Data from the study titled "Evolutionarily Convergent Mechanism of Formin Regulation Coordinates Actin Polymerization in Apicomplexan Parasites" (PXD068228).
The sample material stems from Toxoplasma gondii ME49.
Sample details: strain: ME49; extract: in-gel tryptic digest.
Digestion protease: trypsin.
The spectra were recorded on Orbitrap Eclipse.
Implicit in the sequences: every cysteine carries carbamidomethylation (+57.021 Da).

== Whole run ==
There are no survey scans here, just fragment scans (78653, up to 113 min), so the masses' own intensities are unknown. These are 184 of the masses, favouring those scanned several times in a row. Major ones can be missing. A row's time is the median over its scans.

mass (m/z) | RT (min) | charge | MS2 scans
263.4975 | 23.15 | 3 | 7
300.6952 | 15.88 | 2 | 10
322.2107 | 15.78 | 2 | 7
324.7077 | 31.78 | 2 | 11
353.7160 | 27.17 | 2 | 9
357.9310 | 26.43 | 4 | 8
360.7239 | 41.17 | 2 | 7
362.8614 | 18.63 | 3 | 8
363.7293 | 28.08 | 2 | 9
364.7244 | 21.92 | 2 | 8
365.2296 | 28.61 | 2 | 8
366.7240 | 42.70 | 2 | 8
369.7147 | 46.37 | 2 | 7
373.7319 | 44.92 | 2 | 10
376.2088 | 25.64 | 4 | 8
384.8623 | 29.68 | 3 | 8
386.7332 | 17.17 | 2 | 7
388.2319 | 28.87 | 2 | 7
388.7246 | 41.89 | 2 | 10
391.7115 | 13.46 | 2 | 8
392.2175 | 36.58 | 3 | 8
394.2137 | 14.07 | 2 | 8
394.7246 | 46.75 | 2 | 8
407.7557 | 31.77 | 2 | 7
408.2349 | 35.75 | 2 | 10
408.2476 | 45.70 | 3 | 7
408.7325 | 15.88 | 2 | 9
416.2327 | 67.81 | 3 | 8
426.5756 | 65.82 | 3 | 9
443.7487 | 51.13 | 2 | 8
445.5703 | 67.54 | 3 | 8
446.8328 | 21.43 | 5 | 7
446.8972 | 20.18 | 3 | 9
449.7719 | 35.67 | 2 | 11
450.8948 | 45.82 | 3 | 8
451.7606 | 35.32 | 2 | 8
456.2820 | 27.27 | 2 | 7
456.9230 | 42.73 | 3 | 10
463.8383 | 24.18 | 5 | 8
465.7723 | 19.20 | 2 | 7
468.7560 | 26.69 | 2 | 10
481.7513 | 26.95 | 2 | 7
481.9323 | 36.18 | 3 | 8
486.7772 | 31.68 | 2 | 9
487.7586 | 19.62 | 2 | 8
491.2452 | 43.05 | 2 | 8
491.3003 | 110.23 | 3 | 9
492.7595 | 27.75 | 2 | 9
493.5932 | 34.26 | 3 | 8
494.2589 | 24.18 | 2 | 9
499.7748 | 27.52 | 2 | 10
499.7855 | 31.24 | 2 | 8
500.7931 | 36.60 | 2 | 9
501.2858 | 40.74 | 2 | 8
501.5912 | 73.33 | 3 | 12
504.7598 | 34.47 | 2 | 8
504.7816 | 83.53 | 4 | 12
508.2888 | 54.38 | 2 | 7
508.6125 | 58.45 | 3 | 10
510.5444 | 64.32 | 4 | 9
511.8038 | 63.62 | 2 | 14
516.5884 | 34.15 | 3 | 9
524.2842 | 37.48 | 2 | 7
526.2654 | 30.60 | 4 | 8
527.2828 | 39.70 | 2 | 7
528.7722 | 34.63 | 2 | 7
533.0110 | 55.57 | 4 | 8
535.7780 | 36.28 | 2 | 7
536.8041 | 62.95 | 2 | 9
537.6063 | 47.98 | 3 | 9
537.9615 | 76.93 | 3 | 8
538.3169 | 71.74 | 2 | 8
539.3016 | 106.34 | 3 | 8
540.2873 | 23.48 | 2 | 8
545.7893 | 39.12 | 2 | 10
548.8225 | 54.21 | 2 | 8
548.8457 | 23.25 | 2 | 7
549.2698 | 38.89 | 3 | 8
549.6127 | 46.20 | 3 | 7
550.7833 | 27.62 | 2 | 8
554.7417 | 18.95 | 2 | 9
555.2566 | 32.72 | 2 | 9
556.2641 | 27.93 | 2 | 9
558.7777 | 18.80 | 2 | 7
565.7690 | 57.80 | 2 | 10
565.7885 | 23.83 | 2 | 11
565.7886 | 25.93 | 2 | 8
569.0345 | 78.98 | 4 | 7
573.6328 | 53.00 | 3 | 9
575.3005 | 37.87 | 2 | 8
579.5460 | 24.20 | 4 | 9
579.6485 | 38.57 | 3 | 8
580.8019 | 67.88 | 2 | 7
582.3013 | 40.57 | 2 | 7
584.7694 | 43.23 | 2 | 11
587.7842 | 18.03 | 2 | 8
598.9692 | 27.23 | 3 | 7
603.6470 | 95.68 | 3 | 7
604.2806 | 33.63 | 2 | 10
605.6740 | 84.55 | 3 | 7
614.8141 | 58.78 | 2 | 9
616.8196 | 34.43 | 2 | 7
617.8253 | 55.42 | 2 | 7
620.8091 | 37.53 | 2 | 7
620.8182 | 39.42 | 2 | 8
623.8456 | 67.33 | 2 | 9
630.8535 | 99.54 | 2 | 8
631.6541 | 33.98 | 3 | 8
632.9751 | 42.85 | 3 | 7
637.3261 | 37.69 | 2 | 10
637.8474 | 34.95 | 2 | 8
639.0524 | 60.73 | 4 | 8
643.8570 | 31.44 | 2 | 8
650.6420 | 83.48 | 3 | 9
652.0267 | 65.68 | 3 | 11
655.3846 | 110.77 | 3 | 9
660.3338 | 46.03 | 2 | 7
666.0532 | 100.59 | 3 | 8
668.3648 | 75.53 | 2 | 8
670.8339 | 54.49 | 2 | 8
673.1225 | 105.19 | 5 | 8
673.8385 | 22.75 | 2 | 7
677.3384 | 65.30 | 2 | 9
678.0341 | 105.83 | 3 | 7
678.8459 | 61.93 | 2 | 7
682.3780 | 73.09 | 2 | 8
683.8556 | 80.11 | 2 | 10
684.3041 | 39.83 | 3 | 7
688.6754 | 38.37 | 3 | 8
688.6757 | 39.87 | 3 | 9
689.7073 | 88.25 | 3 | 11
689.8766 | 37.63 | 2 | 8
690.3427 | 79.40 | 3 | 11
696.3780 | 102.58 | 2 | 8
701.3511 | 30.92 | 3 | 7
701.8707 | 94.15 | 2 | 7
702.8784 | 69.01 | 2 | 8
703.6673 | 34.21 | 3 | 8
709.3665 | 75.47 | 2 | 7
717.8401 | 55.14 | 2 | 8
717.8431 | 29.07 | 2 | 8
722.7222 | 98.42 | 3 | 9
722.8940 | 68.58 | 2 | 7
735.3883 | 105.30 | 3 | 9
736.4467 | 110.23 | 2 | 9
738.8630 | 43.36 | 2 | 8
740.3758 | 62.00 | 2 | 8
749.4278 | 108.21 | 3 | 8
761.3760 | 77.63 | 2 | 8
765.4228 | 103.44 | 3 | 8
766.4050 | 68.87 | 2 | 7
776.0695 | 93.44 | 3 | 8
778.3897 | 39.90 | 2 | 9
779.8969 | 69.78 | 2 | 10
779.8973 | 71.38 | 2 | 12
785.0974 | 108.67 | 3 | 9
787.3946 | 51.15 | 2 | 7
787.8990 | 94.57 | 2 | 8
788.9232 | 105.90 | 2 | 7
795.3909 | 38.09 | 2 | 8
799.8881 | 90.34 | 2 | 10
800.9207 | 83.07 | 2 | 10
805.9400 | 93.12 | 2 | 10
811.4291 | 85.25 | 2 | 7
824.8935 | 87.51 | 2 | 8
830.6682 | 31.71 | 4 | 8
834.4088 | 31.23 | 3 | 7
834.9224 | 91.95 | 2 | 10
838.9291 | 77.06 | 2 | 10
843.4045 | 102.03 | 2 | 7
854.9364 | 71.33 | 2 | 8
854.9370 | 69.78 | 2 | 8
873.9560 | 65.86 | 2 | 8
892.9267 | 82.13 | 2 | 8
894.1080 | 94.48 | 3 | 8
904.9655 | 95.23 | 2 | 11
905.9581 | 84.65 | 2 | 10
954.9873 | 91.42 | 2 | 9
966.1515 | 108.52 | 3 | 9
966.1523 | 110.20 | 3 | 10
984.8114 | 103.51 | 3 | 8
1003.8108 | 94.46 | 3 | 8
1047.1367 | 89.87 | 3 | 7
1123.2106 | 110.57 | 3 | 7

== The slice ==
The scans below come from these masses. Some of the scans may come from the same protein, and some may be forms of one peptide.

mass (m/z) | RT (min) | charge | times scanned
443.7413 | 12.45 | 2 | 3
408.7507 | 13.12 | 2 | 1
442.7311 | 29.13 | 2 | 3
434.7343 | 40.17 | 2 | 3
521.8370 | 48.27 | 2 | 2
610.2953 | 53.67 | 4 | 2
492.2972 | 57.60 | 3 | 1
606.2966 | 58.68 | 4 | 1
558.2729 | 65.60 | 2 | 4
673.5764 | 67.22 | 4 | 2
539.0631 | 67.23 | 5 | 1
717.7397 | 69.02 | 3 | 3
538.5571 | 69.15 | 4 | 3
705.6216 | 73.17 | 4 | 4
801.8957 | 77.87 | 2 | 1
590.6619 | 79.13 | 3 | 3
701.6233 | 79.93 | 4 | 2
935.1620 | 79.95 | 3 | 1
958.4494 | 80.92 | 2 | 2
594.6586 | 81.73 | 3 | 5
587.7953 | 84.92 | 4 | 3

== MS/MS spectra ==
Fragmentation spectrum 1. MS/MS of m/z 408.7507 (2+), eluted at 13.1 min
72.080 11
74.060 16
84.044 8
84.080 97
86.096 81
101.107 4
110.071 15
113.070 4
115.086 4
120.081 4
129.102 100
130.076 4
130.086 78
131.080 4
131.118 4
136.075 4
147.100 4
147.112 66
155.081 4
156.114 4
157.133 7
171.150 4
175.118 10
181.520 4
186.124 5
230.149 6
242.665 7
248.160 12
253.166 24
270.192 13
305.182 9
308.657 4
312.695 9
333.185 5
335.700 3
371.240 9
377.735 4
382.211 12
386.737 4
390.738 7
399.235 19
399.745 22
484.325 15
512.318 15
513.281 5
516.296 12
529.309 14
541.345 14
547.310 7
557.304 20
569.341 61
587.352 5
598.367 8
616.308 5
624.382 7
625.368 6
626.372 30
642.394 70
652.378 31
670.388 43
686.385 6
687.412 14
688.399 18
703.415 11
Leading candidate: LRELGTK
Match confidence: secure, 99%
Protein: 2-oxoglutarate dehydrogenase, mitochondrial (TGME49_244200, S8F732)
Annotation: 147.112 [y_1], 248.160 [y_2], 305.182 [y_3], 547.310 [y_5], 703.415 [y_6], 270.192 [b_2], 399.235 [b_3], 512.318 [b_4], 569.341 [b_5], 670.388 [b_6], 335.700 [b_6++], 129.102 [y_1-H2O], 130.086 [y_1-NH3], 230.149 [y_2-H2O], 686.385 [y_6-NH3], 253.166 [b_2-NH3], 382.211 [b_3-NH3], 652.378 [b_6-H2O], 371.240 [a_3], 484.325 [a_4], 541.345 [a_5], 642.394 [a_6], 399.745 [prec-H2O++], 74.060 [imm. T], 84.044 [imm. E-H2O], 84.080 [imm. K-NH3], 86.096 [imm. L/I], 101.107 [imm. K]

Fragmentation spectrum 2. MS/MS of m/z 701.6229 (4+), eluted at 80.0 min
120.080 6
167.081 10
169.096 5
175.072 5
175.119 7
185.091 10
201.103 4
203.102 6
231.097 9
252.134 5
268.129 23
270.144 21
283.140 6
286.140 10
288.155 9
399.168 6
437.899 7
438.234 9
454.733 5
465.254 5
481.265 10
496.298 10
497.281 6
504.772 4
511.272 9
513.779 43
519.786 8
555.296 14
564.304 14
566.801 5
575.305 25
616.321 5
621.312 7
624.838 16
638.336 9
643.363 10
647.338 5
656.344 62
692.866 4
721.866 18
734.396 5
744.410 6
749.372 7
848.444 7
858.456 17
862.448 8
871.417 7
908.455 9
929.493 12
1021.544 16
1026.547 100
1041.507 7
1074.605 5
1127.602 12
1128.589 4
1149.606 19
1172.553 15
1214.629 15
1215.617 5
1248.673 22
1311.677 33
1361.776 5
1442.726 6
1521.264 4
Leading candidate: SSIIQQHNLQVIMPSTPANTFHALR
Match confidence: secure, 99%
Protein: 2-oxoglutarate dehydrogenase, mitochondrial (TGME49_244200, S8F732)
Annotation: 175.119 [y_1], 496.298 [y_4], 643.363 [y_5], 744.410 [y_6], 858.456 [y_7], 929.493 [y_8], 465.254 [y_8++], 1026.547 [y_9], 513.779 [y_9++], 1127.602 [y_10], 564.304 [y_10++], 1214.629 [y_11], 1311.677 [y_12], 656.344 [y_12++], 437.899 [y_12+++], 1442.726 [y_13], 721.866 [y_13++], 175.072 [b_2], 288.155 [b_3], 908.455 [b_8], 454.733 [b_8++], 1021.544 [b_9], 511.272 [b_9++], 1149.606 [b_10], 575.305 [b_10++], 1248.673 [b_11], 624.838 [b_11++], 1361.776 [b_12], 504.772 [y_9-H2O++], 555.296 [y_10-H2O++], 647.338 [y_12-H2O++], 270.144 [b_3-H2O], 566.801 [b_10-NH3++], 616.321 [b_11-NH3++], 167.081 [internal-PS-H2O], 169.096 [internal-PA], 185.091 [internal-PS], 268.129 [internal-PST-H2O], 283.140 [internal-PAN], 286.140 [internal-PST], 120.080 [imm. F], 438.234 [y_12+++ isotope]

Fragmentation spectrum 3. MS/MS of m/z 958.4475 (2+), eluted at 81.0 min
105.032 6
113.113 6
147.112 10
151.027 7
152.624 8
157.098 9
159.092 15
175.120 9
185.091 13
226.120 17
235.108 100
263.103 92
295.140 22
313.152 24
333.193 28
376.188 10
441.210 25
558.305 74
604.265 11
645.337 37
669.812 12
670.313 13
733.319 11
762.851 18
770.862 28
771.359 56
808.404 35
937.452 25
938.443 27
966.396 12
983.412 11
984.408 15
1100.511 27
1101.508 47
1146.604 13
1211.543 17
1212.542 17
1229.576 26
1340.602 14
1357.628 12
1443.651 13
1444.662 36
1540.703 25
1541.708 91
Leading candidate: DFLPSQQYEYSPQWK
Match confidence: secure, 99%
Protein: 2-oxoglutarate dehydrogenase, mitochondrial (TGME49_244200, S8F732)
Annotation: 147.112 [y_1], 333.193 [y_2], 558.305 [y_4], 645.337 [y_5], 808.404 [y_6], 937.452 [y_7], 1100.511 [y_8], 1443.651 [y_11], 1540.703 [y_12], 770.862 [y_12++], 263.103 [b_2], 376.188 [b_3], 1211.543 [y_9-NH3], 669.812 [y_10-H2O++], 670.313 [b_6-H2O], 1340.602 [b_11-H2O], 235.108 [a_2], 157.098 [internal-PS-CO], 185.091 [internal-PS], 226.120 [internal-PQ], 295.140 [internal-PSQ-H2O], 313.152 [internal-PSQ], 441.210 [internal-PSQQ], 733.319 [internal-PSQQYE], 159.092 [imm. W], 1212.542 [y_9-NH3 isotope]

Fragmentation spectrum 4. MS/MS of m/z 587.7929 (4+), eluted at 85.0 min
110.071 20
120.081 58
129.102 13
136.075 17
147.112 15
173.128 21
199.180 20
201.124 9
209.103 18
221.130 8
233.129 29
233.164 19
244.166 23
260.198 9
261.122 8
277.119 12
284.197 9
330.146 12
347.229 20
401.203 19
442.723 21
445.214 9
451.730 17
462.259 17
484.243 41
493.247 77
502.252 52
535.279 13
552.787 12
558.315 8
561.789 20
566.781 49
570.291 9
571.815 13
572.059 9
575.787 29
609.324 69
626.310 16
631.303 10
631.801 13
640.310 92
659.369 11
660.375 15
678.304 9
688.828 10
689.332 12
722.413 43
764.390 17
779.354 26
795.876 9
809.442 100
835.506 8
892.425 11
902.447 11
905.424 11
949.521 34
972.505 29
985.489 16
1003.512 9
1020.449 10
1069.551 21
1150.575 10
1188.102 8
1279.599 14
Leading candidate: HAVLHDQTTFEPYSIFDSLK
Match confidence: secure, 99%
Protein: 2-oxoglutarate dehydrogenase, mitochondrial (TGME49_244200, S8F732)
Annotation: 147.112 [y_1], 260.198 [y_2], 347.229 [y_3], 462.259 [y_4], 609.324 [y_5], 722.413 [y_6], 809.442 [y_7], 972.505 [y_8], 1069.551 [y_9], 535.279 [y_9++], 209.103 [b_2], 558.315 [b_5], 401.203 [b_7++], 902.447 [b_8], 451.730 [b_8++], 1003.512 [b_9], 502.252 [b_9++], 1150.575 [b_10], 575.787 [b_10++], 1279.599 [b_11], 640.310 [b_11++], 688.828 [b_12++], 129.102 [y_1-H2O], 442.723 [b_8-H2O++], 985.489 [b_9-H2O], 493.247 [b_9-H2O++], 566.781 [b_10-H2O++], 631.303 [b_11-H2O++], 631.801 [b_11-NH3++], 173.128 [internal-SI-CO], 201.124 [internal-SI], 233.129 [internal-PY-CO], 261.122 [internal-PY], 277.119 [internal-FE], 284.197 [internal-AVL], 110.071 [imm. H], 120.081 [imm. F], 136.075 [imm. Y], 689.332 [b_12++ isotope]

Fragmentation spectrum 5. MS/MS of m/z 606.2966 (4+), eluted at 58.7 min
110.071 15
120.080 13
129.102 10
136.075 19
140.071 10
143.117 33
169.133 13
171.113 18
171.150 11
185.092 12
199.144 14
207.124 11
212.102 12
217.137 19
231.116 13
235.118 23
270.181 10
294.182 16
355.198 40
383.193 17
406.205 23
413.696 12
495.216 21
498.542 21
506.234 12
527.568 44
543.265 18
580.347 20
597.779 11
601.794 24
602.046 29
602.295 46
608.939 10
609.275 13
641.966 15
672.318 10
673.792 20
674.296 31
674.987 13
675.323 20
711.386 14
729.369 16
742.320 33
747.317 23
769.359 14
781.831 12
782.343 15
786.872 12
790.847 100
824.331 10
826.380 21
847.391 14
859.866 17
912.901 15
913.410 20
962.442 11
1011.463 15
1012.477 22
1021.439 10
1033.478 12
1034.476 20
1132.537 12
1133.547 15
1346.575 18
Leading candidate: QTGIVVMLPHGYDGQGPEHSSGR
Match confidence: secure, 99%
Protein: 2-oxoglutarate dehydrogenase, mitochondrial (TGME49_244200, S8F732)
Annotation: 406.205 [y_4], 543.265 [y_5], 769.359 [y_7], 826.380 [y_8], 413.696 [y_8++], 1011.463 [y_10], 506.234 [y_10++], 1346.575 [y_13], 673.792 [y_13++], 742.320 [y_14++], 495.216 [y_14+++], 790.847 [y_15++], 527.568 [y_15+++], 847.391 [y_16++], 912.901 [y_17++], 608.939 [y_17+++], 962.442 [y_18++], 641.966 [y_18+++], 674.987 [y_19+++], 212.102 [b_2-H2O], 383.193 [b_4-NH3], 580.347 [b_6-H2O], 711.386 [b_7-H2O], 601.794 [prec-H2O++++], 143.117 [internal-GI-CO], 171.113 [internal-GI], 171.150 [internal-VV-CO], 199.144 [internal-VV], 207.124 [internal-PH-CO], 231.116 [internal-VM], 235.118 [internal-PH], 270.181 [internal-GIV], 110.071 [imm. H], 136.075 [imm. Y], 602.046 [prec-H2O++++ isotope], 602.295 [prec-H2O++++ 2nd isotope], 609.275 [y_17+++ isotope], 674.296 [y_13++ isotope], 675.323 [y_19+++ isotope], 913.410 [y_17++ isotope]

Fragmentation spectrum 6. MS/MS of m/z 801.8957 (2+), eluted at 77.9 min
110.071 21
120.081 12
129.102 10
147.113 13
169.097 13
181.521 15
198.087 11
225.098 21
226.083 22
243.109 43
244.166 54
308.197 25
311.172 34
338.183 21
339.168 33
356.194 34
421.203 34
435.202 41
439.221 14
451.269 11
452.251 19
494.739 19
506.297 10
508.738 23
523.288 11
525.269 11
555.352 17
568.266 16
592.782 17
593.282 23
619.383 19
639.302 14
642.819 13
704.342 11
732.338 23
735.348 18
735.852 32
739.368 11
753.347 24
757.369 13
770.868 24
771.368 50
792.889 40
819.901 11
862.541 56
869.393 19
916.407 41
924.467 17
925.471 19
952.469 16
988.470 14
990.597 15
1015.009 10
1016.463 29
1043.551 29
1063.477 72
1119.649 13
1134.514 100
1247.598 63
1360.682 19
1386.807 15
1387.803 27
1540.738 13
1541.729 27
Leading candidate: QNILAFYNAEYEK
Match confidence: secure, 99%
Protein: 2-oxoglutarate dehydrogenase, mitochondrial (TGME49_244200, S8F732)
Annotation: 147.113 [y_1], 439.221 [y_3], 568.266 [y_4], 639.302 [y_5], 753.347 [y_6], 916.407 [y_7], 1063.477 [y_8], 1134.514 [y_9], 1247.598 [y_10], 1360.682 [y_11], 243.109 [b_2], 356.194 [b_3], 129.102 [y_1-H2O], 225.098 [b_2-H2O], 226.083 [b_2-NH3], 338.183 [b_3-H2O], 339.168 [b_3-NH3], 451.269 [b_4-H2O], 452.251 [b_4-NH3], 523.288 [b_5-NH3], 792.889 [prec-H2O++], 120.081 [imm. F]
Likely co-fragmented peptide: REAEM[+15.9949]VHFPAVEGAPPLPTIPK (3+), giving 244.166 [y_2], 555.352 [y_5], 732.338 [b_6], 862.541 [y_8], 869.393 [b_7], 990.597 [y_10], 1016.463 [b_8], 1119.649 [y_11], 1386.807 [y_14]

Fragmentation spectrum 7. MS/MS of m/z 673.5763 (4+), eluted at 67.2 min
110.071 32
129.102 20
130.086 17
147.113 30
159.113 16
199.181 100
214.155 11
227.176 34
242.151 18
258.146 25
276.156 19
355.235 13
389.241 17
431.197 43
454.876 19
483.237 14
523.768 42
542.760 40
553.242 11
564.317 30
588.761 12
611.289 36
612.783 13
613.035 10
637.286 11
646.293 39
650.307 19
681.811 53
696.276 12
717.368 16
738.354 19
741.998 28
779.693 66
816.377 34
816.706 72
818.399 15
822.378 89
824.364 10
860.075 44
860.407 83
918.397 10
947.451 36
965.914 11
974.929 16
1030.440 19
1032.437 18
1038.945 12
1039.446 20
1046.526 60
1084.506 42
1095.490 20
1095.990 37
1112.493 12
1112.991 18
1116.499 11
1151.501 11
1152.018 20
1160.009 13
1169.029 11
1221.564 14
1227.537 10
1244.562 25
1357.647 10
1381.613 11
Leading candidate: ILQLCDDREDVIHHENWELEK
Match confidence: secure, 99%
Protein: 2-oxoglutarate dehydrogenase, mitochondrial (TGME49_244200, S8F732)
Annotation: 147.113 [y_1], 276.156 [y_2], 389.241 [y_3], 818.399 [y_6], 947.451 [y_7], 1084.506 [y_8], 542.760 [y_8++], 1221.564 [y_9], 611.289 [y_9++], 717.368 [y_11++], 650.307 [y_15+++], 1112.493 [y_17++], 741.998 [y_17+++], 1169.029 [y_18++], 779.693 [y_18+++], 822.378 [y_19+++], 860.075 [y_20+++], 227.176 [b_2], 355.235 [b_3], 1357.647 [b_11], 129.102 [y_1-H2O], 130.086 [y_1-NH3], 258.146 [y_2-H2O], 199.181 [a_2], 214.155 [internal-LQ-CO], 242.151 [internal-LQ], 110.071 [imm. H], 860.407 [y_20+++ isotope], 1112.991 [y_17++ isotope]

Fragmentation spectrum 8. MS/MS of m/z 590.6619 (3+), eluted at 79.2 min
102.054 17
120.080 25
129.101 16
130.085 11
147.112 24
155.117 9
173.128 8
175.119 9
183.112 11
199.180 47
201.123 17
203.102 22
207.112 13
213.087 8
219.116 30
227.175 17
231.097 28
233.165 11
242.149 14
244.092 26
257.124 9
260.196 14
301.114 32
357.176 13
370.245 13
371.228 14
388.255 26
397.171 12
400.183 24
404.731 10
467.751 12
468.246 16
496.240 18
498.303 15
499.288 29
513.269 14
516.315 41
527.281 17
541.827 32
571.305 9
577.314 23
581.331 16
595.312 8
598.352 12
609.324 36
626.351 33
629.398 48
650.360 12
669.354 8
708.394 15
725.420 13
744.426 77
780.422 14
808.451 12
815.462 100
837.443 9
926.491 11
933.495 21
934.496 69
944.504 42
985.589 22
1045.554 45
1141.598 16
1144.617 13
Leading candidate: LLNEGVVTEADLQQLK
Match confidence: secure, 99%
Protein: 2-oxoglutarate dehydrogenase, mitochondrial (TGME49_244200, S8F732)
Annotation: 147.112 [y_1], 260.196 [y_2], 388.255 [y_3], 516.315 [y_4], 629.398 [y_5], 744.426 [y_6], 815.462 [y_7], 944.504 [y_8], 1045.554 [y_9], 1144.617 [y_10], 227.175 [b_2], 527.281 [b_5], 626.351 [b_6], 725.420 [b_7], 129.101 [y_1-H2O], 130.085 [y_1-NH3], 370.245 [y_3-H2O], 371.228 [y_3-NH3], 498.303 [y_4-H2O], 499.288 [y_4-NH3], 926.491 [y_8-H2O], 609.324 [b_6-NH3], 708.394 [b_7-NH3], 808.451 [b_8-H2O], 199.180 [a_2], 598.352 [a_6], 173.128 [internal-VT-CO], 183.112 [internal-VT-H2O], 201.123 [internal-VT], 203.102 [internal-TE-CO], 213.087 [internal-TE-H2O], 231.097 [internal-TE], 242.149 [internal-LQ], 244.092 [internal-NE], 257.124 [internal-QQ], 301.114 [internal-NEG], 357.176 [internal-LNE], 400.183 [internal-NEGV], 102.054 [imm. E]

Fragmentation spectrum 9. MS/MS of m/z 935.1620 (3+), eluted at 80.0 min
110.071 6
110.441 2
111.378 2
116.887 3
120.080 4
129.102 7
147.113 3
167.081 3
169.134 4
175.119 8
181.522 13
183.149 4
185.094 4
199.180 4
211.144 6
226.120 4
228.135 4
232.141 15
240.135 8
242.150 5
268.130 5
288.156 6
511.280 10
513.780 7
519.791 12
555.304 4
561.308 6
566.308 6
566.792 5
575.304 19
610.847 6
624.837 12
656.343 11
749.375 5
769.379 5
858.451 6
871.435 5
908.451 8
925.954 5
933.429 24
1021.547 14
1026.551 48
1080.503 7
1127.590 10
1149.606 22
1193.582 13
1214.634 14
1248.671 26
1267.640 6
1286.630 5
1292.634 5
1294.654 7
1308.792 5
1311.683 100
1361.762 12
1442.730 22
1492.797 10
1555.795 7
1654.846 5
Same neutral mass as scan 2, in a different charge state and at about the same time. Shared peaks include scan 2's y_7, y_9, y_9++, y_10, y_11, y_12, y_12++ and y_13.
Leading candidate: SSIIQQHNLQVIMPSTPANTFHALR
Match confidence: secure, 99%
Protein: 2-oxoglutarate dehydrogenase, mitochondrial (TGME49_244200, S8F732)
Annotation: 175.119 [y_1], 858.451 [y_7], 1026.551 [y_9], 513.780 [y_9++], 1127.590 [y_10], 1214.634 [y_11], 1311.683 [y_12], 656.343 [y_12++], 1442.730 [y_13], 1555.795 [y_14], 1654.846 [y_15], 288.156 [b_3], 908.451 [b_8], 1021.547 [b_9], 511.280 [b_9++], 1149.606 [b_10], 575.304 [b_10++], 1248.671 [b_11], 624.837 [b_11++], 1361.762 [b_12], 1492.797 [b_13], 555.304 [y_10-H2O++], 1294.654 [y_12-NH3], 566.308 [b_10-H2O++], 566.792 [b_10-NH3++], 167.081 [internal-PS-H2O], 185.094 [internal-PS], 228.135 [internal-NL], 242.150 [internal-IQ], 110.071 [imm. H], 120.080 [imm. F]

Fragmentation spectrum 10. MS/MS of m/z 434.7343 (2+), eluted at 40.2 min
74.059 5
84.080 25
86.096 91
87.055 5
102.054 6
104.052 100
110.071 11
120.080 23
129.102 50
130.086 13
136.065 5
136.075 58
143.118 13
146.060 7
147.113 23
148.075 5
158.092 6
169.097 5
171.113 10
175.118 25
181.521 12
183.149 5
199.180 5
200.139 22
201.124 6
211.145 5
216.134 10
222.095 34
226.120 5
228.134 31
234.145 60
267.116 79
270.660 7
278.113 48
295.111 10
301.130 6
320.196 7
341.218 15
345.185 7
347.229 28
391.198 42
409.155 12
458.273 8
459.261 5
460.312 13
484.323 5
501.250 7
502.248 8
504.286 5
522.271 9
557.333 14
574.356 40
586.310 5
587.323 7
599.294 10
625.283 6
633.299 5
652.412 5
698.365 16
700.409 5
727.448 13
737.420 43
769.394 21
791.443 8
Leading candidate: MYNLISK
Match confidence: secure, 99%
Protein: 2-oxoglutarate dehydrogenase, mitochondrial (TGME49_244200, S8F732)
Annotation: 147.113 [y_1], 234.145 [y_2], 347.229 [y_3], 460.312 [y_4], 574.356 [y_5], 737.420 [y_6], 295.111 [b_2], 409.155 [b_3], 129.102 [y_1-H2O], 130.086 [y_1-NH3], 216.134 [y_2-H2O], 557.333 [y_5-NH3], 267.116 [a_2], 200.139 [internal-NL-CO], 201.124 [internal-IS], 228.134 [internal-NL], 278.113 [internal-YN], 341.218 [internal-NLI], 391.198 [internal-YNL], 84.080 [imm. K-NH3], 86.096 [imm. L/I], 87.055 [imm. N], 104.052 [imm. M], 136.075 [imm. Y]

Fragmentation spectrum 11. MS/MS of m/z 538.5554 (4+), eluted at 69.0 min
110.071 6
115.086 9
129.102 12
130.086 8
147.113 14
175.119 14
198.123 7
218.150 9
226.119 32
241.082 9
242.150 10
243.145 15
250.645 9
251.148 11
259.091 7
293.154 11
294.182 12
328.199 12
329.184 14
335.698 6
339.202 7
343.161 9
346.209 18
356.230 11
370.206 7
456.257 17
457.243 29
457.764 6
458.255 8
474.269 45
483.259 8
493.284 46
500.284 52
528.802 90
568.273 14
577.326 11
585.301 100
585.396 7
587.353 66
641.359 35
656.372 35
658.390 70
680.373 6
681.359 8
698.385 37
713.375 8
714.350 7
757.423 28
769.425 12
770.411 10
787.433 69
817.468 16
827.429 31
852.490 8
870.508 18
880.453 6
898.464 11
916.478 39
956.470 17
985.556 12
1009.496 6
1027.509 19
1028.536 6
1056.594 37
Leading candidate: HLVRPDVPAAPQLTGVPLDR
Match confidence: secure, 99%
Protein: 2-oxoglutarate dehydrogenase, mitochondrial (TGME49_244200, S8F732)
Annotation: 175.119 [y_1], 500.284 [y_4], 250.645 [y_4++], 656.372 [y_6], 757.423 [y_7], 870.508 [y_8], 251.148 [b_2], 817.468 [b_7], 457.764 [b_8++], 985.556 [b_9], 493.284 [b_9++], 1056.594 [b_10], 528.802 [b_10++], 577.326 [b_11++], 641.359 [b_12++], 483.259 [y_4-NH3], 370.206 [y_7-H2O++], 852.490 [y_8-H2O], 339.202 [internal-PQL], 110.071 [imm. H]

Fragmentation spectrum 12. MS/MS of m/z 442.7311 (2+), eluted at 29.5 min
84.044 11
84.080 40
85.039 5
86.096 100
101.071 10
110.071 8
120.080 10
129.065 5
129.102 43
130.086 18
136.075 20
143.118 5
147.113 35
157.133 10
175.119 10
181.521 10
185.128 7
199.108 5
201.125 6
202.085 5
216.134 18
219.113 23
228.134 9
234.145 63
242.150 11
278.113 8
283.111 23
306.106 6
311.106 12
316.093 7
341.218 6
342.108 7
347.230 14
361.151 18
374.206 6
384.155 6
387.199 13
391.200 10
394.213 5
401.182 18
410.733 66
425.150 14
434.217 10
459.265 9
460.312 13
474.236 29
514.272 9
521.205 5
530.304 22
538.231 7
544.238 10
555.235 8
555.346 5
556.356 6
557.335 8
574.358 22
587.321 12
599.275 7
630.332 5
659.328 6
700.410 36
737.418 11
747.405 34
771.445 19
Against scan 10, the neutral mass is about 15.99 Da heavier. Shared peaks include scan 10's y_1, y_2, y_3, y_4, y_5 and y_6. Shifted by that mass: that scan's b_2 to 311.106, b_3 to 425.150.
Leading candidate: M[+15.9949]YNLISK
Match confidence: secure, 99%
Protein: 2-oxoglutarate dehydrogenase, mitochondrial (TGME49_244200, S8F732)
Annotation: 147.113 [y_1], 234.145 [y_2], 347.230 [y_3], 460.312 [y_4], 574.358 [y_5], 737.418 [y_6], 311.106 [b_2], 425.150 [b_3], 538.231 [b_4], 129.102 [y_1-H2O], 130.086 [y_1-NH3], 216.134 [y_2-H2O], 557.335 [y_5-NH3], 361.151 [b_3-CH4SO], 474.236 [b_4-CH4SO], 521.205 [b_4-NH3], 587.321 [b_5-CH4SO], 283.111 [a_2], 410.733 [prec-CH4SO++], 434.217 [prec-NH3++], 341.218 [internal-NLI], 391.200 [internal-YNL], 84.080 [imm. K-NH3], 86.096 [imm. L/I], 136.075 [imm. Y]

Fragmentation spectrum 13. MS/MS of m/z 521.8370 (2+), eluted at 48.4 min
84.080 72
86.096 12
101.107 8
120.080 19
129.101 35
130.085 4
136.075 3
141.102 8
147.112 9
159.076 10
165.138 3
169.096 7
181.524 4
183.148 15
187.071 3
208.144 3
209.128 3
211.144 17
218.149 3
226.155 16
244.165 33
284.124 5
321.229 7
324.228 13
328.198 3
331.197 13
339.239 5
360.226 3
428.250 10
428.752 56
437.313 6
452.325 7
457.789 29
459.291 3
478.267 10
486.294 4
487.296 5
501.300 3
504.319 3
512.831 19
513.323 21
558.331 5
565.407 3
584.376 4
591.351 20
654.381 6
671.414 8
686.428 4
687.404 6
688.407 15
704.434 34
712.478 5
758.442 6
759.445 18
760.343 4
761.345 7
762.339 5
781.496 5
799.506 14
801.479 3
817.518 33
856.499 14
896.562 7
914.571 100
Leading candidate: KPLIIFSPK
Match confidence: secure, 99%
Protein: 2-oxoglutarate dehydrogenase, mitochondrial (TGME49_244200, S8F732)
Annotation: 147.112 [y_1], 244.165 [y_2], 331.197 [y_3], 478.267 [y_4], 591.351 [y_5], 704.434 [y_6], 817.518 [y_7], 914.571 [y_8], 457.789 [y_8++], 226.155 [b_2], 339.239 [b_3], 452.325 [b_4], 565.407 [b_5], 712.478 [b_6], 799.506 [b_7], 896.562 [b_8], 129.101 [y_1-H2O], 130.085 [y_1-NH3], 686.428 [y_6-H2O], 687.404 [y_6-NH3], 208.144 [b_2-H2O], 209.128 [b_2-NH3], 321.229 [b_3-H2O], 218.149 [b_4-NH3++], 781.496 [b_7-H2O], 101.107 [a_1], 512.831 [prec-H2O++], 513.323 [prec-NH3++], 183.148 [internal-PL-CO], 211.144 [internal-PL], 324.228 [internal-PLI], 437.313 [internal-PLII], 671.414 [internal-PLIIFS], 84.080 [imm. K-NH3], 86.096 [imm. L/I], 120.080 [imm. F]

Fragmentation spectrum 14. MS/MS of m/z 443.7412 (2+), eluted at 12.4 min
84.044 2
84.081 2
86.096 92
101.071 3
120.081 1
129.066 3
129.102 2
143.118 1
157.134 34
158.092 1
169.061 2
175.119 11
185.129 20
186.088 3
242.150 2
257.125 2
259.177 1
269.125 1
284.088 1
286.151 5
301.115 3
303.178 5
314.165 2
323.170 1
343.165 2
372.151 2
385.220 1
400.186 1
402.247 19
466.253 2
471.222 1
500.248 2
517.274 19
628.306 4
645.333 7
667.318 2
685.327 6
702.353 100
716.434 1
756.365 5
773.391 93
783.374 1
Leading candidate: IAGQDVQR
Match confidence: secure, 99%
Protein: 2-oxoglutarate dehydrogenase, mitochondrial (TGME49_244200, S8F732)
Annotation: 175.119 [y_1], 303.178 [y_2], 402.247 [y_3], 517.274 [y_4], 645.333 [y_5], 323.170 [y_5++], 702.353 [y_6], 773.391 [y_7], 185.129 [b_2], 242.150 [b_3], 158.092 [y_1-NH3], 286.151 [y_2-NH3], 385.220 [y_3-NH3], 500.248 [y_4-NH3], 628.306 [y_5-NH3], 314.165 [y_5-H2O++], 685.327 [y_6-NH3], 343.165 [y_6-NH3++], 756.365 [y_7-NH3], 157.134 [a_2], 129.066 [internal-AG], 186.088 [internal-GQ], 257.125 [internal-AGQ], 301.115 [internal-GQD], 372.151 [internal-AGQD], 400.186 [internal-GQDV], 471.222 [internal-QDVQ], 84.044 [imm. Q-NH3], 86.096 [imm. L/I], 101.071 [imm. Q]

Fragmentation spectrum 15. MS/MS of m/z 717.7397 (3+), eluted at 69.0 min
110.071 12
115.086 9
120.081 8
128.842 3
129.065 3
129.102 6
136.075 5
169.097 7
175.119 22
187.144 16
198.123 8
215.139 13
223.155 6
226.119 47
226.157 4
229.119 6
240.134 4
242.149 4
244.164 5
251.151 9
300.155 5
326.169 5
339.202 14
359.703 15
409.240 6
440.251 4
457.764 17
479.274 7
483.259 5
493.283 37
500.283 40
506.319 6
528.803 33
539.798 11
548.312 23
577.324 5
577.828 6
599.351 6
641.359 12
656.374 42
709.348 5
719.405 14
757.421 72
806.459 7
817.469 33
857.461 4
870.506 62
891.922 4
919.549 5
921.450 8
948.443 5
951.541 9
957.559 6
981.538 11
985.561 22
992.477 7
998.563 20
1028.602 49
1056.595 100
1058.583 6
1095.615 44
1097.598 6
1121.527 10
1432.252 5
Same neutral mass as scan 11, at another charge and at about the same time. Shared peaks include that scan's b_10++, b_11++, b_12++, y_1, y_4, y_6, y_7 and y_8.
Leading candidate: HLVRPDVPAAPQLTGVPLDR
Match confidence: secure, 99%
Protein: 2-oxoglutarate dehydrogenase, mitochondrial (TGME49_244200, S8F732)
Annotation: 175.119 [y_1], 500.283 [y_4], 599.351 [y_5], 656.374 [y_6], 757.421 [y_7], 870.506 [y_8], 998.563 [y_9], 1095.615 [y_10], 548.312 [y_10++], 251.151 [b_2], 506.319 [b_4], 359.703 [b_6++], 817.469 [b_7], 409.240 [b_7++], 457.764 [b_8++], 985.561 [b_9], 493.283 [b_9++], 1056.595 [b_10], 528.803 [b_10++], 577.324 [b_11++], 641.359 [b_12++], 483.259 [y_4-NH3], 981.538 [y_9-NH3], 539.798 [y_10-NH3++], 223.155 [a_2], 957.559 [a_9], 1028.602 [a_10], 169.097 [internal-PA], 187.144 [internal-LT-CO], 198.123 [internal-PQ-CO], 215.139 [internal-LT], 226.119 [internal-PQ], 229.119 [internal-LD], 240.134 [internal-PAA], 242.149 [internal-QL], 326.169 [internal-PLD], 339.202 [internal-PQL], 440.251 [internal-PQLT], 110.071 [imm. H], 577.828 [b_11++ isotope]

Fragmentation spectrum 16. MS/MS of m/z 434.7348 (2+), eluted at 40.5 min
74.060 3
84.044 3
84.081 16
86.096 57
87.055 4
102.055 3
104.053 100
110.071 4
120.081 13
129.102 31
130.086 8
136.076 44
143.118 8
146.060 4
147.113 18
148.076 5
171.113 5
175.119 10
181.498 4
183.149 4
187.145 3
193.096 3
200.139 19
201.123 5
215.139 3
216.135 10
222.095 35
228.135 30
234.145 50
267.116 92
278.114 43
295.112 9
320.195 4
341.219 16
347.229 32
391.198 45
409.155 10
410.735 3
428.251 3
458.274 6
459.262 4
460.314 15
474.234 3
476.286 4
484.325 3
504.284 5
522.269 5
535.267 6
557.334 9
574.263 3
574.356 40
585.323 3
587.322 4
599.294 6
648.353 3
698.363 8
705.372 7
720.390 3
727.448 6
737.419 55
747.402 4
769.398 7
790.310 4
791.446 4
Same precursor as scan 10 and at about the same time. The peaks in common include that scan's b_2, b_3, y_1, y_2, y_3, y_4, y_5 and y_6.
Leading candidate: MYNLISK
Match confidence: secure, 99%
Protein: 2-oxoglutarate dehydrogenase, mitochondrial (TGME49_244200, S8F732)
Annotation: 147.113 [y_1], 234.145 [y_2], 347.229 [y_3], 460.314 [y_4], 574.356 [y_5], 737.419 [y_6], 295.112 [b_2], 409.155 [b_3], 129.102 [y_1-H2O], 130.086 [y_1-NH3], 216.135 [y_2-H2O], 557.334 [y_5-NH3], 720.390 [y_6-NH3], 267.116 [a_2], 200.139 [internal-NL-CO], 201.123 [internal-IS], 228.135 [internal-NL], 278.114 [internal-YN], 341.219 [internal-NLI], 391.198 [internal-YNL], 428.251 [internal-NLIS], 504.284 [internal-YNLI], 84.081 [imm. K-NH3], 86.096 [imm. L/I], 87.055 [imm. N], 104.053 [imm. M], 136.076 [imm. Y]

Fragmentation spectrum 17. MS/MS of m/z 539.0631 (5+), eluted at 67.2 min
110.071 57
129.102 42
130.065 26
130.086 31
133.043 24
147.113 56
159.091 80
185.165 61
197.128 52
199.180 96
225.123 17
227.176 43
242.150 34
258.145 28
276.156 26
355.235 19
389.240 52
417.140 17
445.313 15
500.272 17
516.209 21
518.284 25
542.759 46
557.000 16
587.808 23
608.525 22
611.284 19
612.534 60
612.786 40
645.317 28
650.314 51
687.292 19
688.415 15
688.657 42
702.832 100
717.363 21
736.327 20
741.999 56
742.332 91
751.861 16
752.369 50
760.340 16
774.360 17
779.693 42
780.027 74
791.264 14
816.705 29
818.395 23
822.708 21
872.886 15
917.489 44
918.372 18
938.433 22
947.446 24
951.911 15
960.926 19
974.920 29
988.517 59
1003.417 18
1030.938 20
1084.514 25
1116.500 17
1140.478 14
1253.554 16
Same neutral mass as scan 7, at another charge and at about the same time. Recurring here: that scan's y_7, y_8, y_8++, y_9++, y_11++, y_15+++, y_17+++ and y_18+++.
Leading candidate: ILQLCDDREDVIHHENWELEK
Match confidence: secure, 99%
Protein: 2-oxoglutarate dehydrogenase, mitochondrial (TGME49_244200, S8F732)
Annotation: 147.113 [y_1], 276.156 [y_2], 389.240 [y_3], 518.284 [y_4], 818.395 [y_6], 947.446 [y_7], 1084.514 [y_8], 542.759 [y_8++], 611.284 [y_9++], 717.363 [y_11++], 650.314 [y_15+++], 688.657 [y_16+++], 741.999 [y_17+++], 779.693 [y_18+++], 227.176 [b_2], 355.235 [b_3], 129.102 [y_1-H2O], 130.086 [y_1-NH3], 258.145 [y_2-H2O], 500.272 [y_4-H2O], 199.180 [a_2], 242.150 [internal-LQ], 516.209 [internal-DDRE], 110.071 [imm. H], 133.043 [imm. C(cam)], 159.091 [imm. W], 742.332 [y_17+++ isotope], 780.027 [y_18+++ isotope]

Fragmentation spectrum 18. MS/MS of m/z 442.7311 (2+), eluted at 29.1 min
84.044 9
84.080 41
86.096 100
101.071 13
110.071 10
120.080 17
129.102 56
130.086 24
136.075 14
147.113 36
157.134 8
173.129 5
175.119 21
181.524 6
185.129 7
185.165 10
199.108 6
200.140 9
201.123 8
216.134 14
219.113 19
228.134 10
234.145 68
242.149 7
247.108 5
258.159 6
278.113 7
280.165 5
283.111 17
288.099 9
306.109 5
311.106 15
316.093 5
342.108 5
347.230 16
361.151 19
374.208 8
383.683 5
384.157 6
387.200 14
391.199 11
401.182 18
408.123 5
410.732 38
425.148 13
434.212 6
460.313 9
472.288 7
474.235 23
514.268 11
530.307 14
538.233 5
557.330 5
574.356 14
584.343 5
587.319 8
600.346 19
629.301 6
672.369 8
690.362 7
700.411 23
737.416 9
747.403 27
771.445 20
The same precursor as scan 12 and at about the same time. Recurring here: that scan's b_3, b_4, y_1, y_2, y_3, y_4, y_5 and y_6.
Leading candidate: M[+15.9949]YNLISK
Match confidence: secure, 99%
Protein: 2-oxoglutarate dehydrogenase, mitochondrial (TGME49_244200, S8F732)
Annotation: 147.113 [y_1], 234.145 [y_2], 347.230 [y_3], 460.313 [y_4], 574.356 [y_5], 737.416 [y_6], 311.106 [b_2], 425.148 [b_3], 538.233 [b_4], 129.102 [y_1-H2O], 130.086 [y_1-NH3], 216.134 [y_2-H2O], 557.330 [y_5-NH3], 247.108 [b_2-CH4SO], 361.151 [b_3-CH4SO], 408.123 [b_3-NH3], 474.235 [b_4-CH4SO], 587.319 [b_5-CH4SO], 283.111 [a_2], 410.732 [prec-CH4SO++], 391.199 [internal-YNL], 84.080 [imm. K-NH3], 86.096 [imm. L/I], 136.075 [imm. Y]

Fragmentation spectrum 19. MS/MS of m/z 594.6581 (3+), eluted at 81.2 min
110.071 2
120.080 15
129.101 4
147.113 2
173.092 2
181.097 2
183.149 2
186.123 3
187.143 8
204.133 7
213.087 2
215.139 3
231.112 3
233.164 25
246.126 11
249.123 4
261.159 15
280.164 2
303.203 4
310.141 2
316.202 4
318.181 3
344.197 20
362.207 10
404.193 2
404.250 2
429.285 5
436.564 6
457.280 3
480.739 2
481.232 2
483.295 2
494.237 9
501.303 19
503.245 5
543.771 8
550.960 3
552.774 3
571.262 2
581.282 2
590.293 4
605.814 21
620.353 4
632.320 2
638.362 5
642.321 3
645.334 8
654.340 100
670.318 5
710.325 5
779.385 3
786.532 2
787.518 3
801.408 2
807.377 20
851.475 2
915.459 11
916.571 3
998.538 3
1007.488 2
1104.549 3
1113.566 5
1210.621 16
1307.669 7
Leading candidate: IFTLPPDFNVHPTVGK
Match confidence: secure, 99%
Protein: 2-oxoglutarate dehydrogenase, mitochondrial (TGME49_244200, S8F732)
Annotation: 147.113 [y_1], 204.133 [y_2], 303.203 [y_3], 404.250 [y_4], 501.303 [y_5], 638.362 [y_6], 851.475 [y_8], 998.538 [y_9], 1113.566 [y_10], 1210.621 [y_11], 605.814 [y_11++], 1307.669 [y_12], 654.340 [y_12++], 261.159 [b_2], 362.207 [b_3], 129.101 [y_1-H2O], 186.123 [y_2-H2O], 483.295 [y_5-H2O], 620.353 [y_6-H2O], 645.334 [y_12-H2O++], 344.197 [b_3-H2O], 457.280 [b_4-H2O], 233.164 [a_2], 187.143 [internal-TL-CO], 213.087 [internal-PD], 215.139 [internal-TL], 231.112 [internal-FT-H2O], 249.123 [internal-FT], 310.141 [internal-PPD], 670.318 [internal-PPDFNV], 710.325 [internal-PDFNVH], 110.071 [imm. H], 120.080 [imm. F]

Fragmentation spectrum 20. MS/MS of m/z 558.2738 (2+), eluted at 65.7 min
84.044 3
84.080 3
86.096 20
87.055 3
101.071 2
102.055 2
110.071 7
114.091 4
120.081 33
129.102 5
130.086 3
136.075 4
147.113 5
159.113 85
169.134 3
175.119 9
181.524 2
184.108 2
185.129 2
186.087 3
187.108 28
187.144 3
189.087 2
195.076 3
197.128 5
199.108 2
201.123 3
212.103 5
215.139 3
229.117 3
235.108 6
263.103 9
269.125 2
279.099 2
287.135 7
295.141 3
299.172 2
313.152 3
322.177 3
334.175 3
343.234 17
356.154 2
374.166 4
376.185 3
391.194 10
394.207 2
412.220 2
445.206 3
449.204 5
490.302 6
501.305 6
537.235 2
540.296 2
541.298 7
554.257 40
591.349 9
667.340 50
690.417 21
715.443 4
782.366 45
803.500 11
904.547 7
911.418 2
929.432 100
Leading candidate: SVFDIYSER
Match confidence: secure, 99%
Protein: 2-oxoglutarate dehydrogenase, mitochondrial (TGME49_244200, S8F732)
Annotation: 175.119 [y_1], 391.194 [y_3], 554.257 [y_4], 667.340 [y_5], 782.366 [y_6], 929.432 [y_7], 187.108 [b_2], 334.175 [b_3], 449.204 [b_4], 287.135 [y_2-NH3], 374.166 [y_3-NH3], 537.235 [y_4-NH3], 911.418 [y_7-H2O], 159.113 [a_2], 201.123 [internal-DI-CO], 229.117 [internal-DI], 235.108 [internal-FD-CO], 263.103 [internal-FD], 376.185 [internal-FDI], 84.044 [imm. E-H2O], 86.096 [imm. L/I], 102.055 [imm. E], 120.081 [imm. F], 136.075 [imm. Y]
Likely co-fragmented peptide: NPTIVTFPVK (2+), giving 147.113 [y_1], 212.103 [b_2], 313.152 [b_3], 343.234 [y_3], 490.302 [y_4], 591.349 [y_5], 690.417 [y_6], 803.500 [y_7], 904.547 [y_8]

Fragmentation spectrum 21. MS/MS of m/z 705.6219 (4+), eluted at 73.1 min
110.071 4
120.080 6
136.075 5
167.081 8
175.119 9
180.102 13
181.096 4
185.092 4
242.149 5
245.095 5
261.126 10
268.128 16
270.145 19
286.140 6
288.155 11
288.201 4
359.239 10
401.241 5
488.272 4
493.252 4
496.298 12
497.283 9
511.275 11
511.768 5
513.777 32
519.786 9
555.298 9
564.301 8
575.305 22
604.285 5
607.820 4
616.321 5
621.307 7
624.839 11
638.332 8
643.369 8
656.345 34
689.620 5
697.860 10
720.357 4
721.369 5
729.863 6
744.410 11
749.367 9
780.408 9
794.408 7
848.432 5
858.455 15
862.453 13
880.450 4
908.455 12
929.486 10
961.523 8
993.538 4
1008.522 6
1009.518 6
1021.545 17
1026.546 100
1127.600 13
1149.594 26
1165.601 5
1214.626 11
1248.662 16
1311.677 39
Compared with scan 9, the neutral mass is about 15.99 Da heavier. Recurring here: scan 9's y_1, y_7, y_9, y_9++, y_10, y_11, y_12 and y_12++.
Leading candidate: SSIIQQHNLQVIM[+15.9949]PSTPANTFHALR
Match confidence: secure, 99%
Protein: 2-oxoglutarate dehydrogenase, mitochondrial (TGME49_244200, S8F732)
Annotation: 175.119 [y_1], 288.201 [y_2], 359.239 [y_3], 496.298 [y_4], 643.369 [y_5], 744.410 [y_6], 858.455 [y_7], 929.486 [y_8], 1026.546 [y_9], 513.777 [y_9++], 1127.600 [y_10], 564.301 [y_10++], 1214.626 [y_11], 607.820 [y_11++], 1311.677 [y_12], 656.345 [y_12++], 729.863 [y_13++], 288.155 [b_3], 401.241 [b_4], 794.408 [b_7], 908.455 [b_8], 1021.545 [b_9], 511.275 [b_9++], 1149.594 [b_10], 575.305 [b_10++], 1248.662 [b_11], 624.839 [b_11++], 1008.522 [y_9-H2O], 1009.518 [y_9-NH3], 555.298 [y_10-H2O++], 697.860 [y_13-CH4SO++], 270.145 [b_3-H2O], 616.321 [b_11-NH3++], 689.620 [prec-CH4SO++++], 167.081 [internal-PS-H2O], 185.092 [internal-PS], 242.149 [internal-IQ], 245.095 [internal-M[+15.9949]P], 261.126 [internal-IM[+15.9949]], 268.128 [internal-PST-H2O], 286.140 [internal-PST], 493.252 [internal-QHNL], 110.071 [imm. H], 120.080 [imm. F]

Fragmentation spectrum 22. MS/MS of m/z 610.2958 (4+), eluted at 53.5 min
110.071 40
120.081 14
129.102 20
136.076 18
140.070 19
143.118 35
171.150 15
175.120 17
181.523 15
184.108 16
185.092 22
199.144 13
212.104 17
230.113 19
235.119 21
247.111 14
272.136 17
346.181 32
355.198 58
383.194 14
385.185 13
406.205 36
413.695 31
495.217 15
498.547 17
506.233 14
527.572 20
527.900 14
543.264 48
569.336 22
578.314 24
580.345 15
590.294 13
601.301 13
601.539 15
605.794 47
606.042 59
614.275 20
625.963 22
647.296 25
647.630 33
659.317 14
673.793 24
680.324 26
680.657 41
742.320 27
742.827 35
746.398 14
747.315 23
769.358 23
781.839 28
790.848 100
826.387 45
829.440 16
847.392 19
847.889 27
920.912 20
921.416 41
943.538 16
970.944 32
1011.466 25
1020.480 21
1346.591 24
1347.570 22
Compared with scan 5, this peptide measures about 16.00 Da heavier. Shared peaks include that scan's y_10++, y_13, y_13++, y_14++, y_14+++, y_15++, y_15+++ and y_16++. Shifted by that mass, divided by the ion's charge: that scan's y_17++ to 920.912, y_17+++ to 614.275, y_18+++ to 647.296, y_19+++ to 680.324.
Leading candidate: QTGIVVM[+15.9949]LPHGYDGQGPEHSSGR
Match confidence: secure, 99%
Protein: 2-oxoglutarate dehydrogenase, mitochondrial (TGME49_244200, S8F732)
Annotation: 175.120 [y_1], 406.205 [y_4], 543.264 [y_5], 272.136 [y_5++], 769.358 [y_7], 385.185 [y_7++], 826.387 [y_8], 413.695 [y_8++], 1011.466 [y_10], 506.233 [y_10++], 1346.591 [y_13], 673.793 [y_13++], 742.320 [y_14++], 495.217 [y_14+++], 790.848 [y_15++], 527.572 [y_15+++], 847.392 [y_16++], 920.912 [y_17++], 614.275 [y_17+++], 647.296 [y_18+++], 680.324 [y_19+++], 230.113 [b_2], 781.839 [y_15-H2O++], 212.104 [b_2-H2O], 383.194 [b_4-NH3], 580.345 [b_6-H2O], 605.794 [prec-H2O++++], 606.042 [prec-NH3++++], 171.150 [internal-VV-CO], 199.144 [internal-VV], 235.119 [internal-PH], 247.111 [internal-VM[+15.9949]], 346.181 [internal-VVM[+15.9949]], 110.071 [imm. H], 136.076 [imm. Y], 647.630 [y_18+++ isotope], 680.657 [y_19+++ isotope], 742.827 [y_14++ isotope], 847.889 [y_16++ isotope], 921.416 [y_17++ isotope]

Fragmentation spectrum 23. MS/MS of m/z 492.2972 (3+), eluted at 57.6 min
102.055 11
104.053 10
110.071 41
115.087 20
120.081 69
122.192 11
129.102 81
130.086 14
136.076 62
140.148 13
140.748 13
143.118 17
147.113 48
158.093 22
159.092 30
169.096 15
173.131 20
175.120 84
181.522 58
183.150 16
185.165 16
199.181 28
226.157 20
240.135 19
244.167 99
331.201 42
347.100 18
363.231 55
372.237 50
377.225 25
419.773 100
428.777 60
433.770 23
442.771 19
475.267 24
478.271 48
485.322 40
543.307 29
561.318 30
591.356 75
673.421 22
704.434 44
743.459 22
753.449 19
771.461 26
Relative to scan 13, the neutral mass is about 432.21 Da heavier. The peaks in common include that scan's y_1, y_2, y_3, y_4, y_5 and y_6. Moved by the same mass: scan 13's b_3 to 771.461 (b_6 here).
Leading candidate: EFRKPLIIFSPK
Match confidence: secure, 99%
Protein: 2-oxoglutarate dehydrogenase, mitochondrial (TGME49_244200, S8F732)
Annotation: 147.113 [y_1], 244.167 [y_2], 331.201 [y_3], 478.271 [y_4], 591.356 [y_5], 704.434 [y_6], 673.421 [y_11++], 561.318 [b_4], 771.461 [b_6], 442.771 [b_7++], 129.102 [y_1-H2O], 130.086 [y_1-NH3], 226.157 [y_2-H2O], 543.307 [b_4-H2O], 753.449 [b_6-H2O], 377.225 [b_6-H2O++], 433.770 [b_7-H2O++], 102.055 [a_1], 743.459 [a_6], 120.081 [imm. F]

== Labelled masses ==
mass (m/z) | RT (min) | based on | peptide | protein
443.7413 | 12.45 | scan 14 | IAGQDVQR | 2-oxoglutarate dehydrogenase, mitochondrial (S8F732)
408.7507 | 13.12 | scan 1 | LRELGTK | 2-oxoglutarate dehydrogenase, mitochondrial (S8F732)
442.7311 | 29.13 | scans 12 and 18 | M[+15.9949]YNLISK | 2-oxoglutarate dehydrogenase, mitochondrial (S8F732)
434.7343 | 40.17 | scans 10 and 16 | MYNLISK | 2-oxoglutarate dehydrogenase, mitochondrial (S8F732)
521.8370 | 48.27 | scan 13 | KPLIIFSPK | 2-oxoglutarate dehydrogenase, mitochondrial (S8F732)
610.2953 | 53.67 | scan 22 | QTGIVVM[+15.9949]LPHGYDGQGPEHSSGR | 2-oxoglutarate dehydrogenase, mitochondrial (S8F732)
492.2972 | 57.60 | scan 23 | EFRKPLIIFSPK | 2-oxoglutarate dehydrogenase, mitochondrial (S8F732)
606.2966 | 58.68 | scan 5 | QTGIVVMLPHGYDGQGPEHSSGR | 2-oxoglutarate dehydrogenase, mitochondrial (S8F732)
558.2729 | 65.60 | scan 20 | SVFDIYSER | 2-oxoglutarate dehydrogenase, mitochondrial (S8F732)
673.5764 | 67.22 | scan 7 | ILQLCDDREDVIHHENWELEK | 2-oxoglutarate dehydrogenase, mitochondrial (S8F732)
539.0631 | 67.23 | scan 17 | ILQLCDDREDVIHHENWELEK | 2-oxoglutarate dehydrogenase, mitochondrial (S8F732)
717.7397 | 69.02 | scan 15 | HLVRPDVPAAPQLTGVPLDR | 2-oxoglutarate dehydrogenase, mitochondrial (S8F732)
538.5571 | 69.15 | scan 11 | HLVRPDVPAAPQLTGVPLDR | 2-oxoglutarate dehydrogenase, mitochondrial (S8F732)
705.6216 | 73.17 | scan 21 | SSIIQQHNLQVIM[+15.9949]PSTPANTFHALR | 2-oxoglutarate dehydrogenase, mitochondrial (S8F732)
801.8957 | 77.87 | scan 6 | QNILAFYNAEYEK | 2-oxoglutarate dehydrogenase, mitochondrial (S8F732)
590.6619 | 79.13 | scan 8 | LLNEGVVTEADLQQLK | 2-oxoglutarate dehydrogenase, mitochondrial (S8F732)
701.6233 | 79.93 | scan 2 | SSIIQQHNLQVIMPSTPANTFHALR | 2-oxoglutarate dehydrogenase, mitochondrial (S8F732)
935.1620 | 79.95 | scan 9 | SSIIQQHNLQVIMPSTPANTFHALR | 2-oxoglutarate dehydrogenase, mitochondrial (S8F732)
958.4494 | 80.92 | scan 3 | DFLPSQQYEYSPQWK | 2-oxoglutarate dehydrogenase, mitochondrial (S8F732)
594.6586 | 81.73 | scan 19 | IFTLPPDFNVHPTVGK | 2-oxoglutarate dehydrogenase, mitochondrial (S8F732)
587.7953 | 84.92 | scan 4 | HAVLHDQTTFEPYSIFDSLK | 2-oxoglutarate dehydrogenase, mitochondrial (S8F732)

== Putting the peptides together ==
- Scans 1, 2, 3, 4, 5, 6, 7, 8, 9, 10, 11, 12, 13, 14, 15, 16, 17, 18, 19, 20, 21, 22 and 23: 15 peptides of 2-oxoglutarate dehydrogenase, mitochondrial (TGME49_244200, S8F732). These scans cover residues 598-604, 607-644, 647-704, 744-751, 758-777, 844-866, 870-915 and 921-932 of its 1116 residues.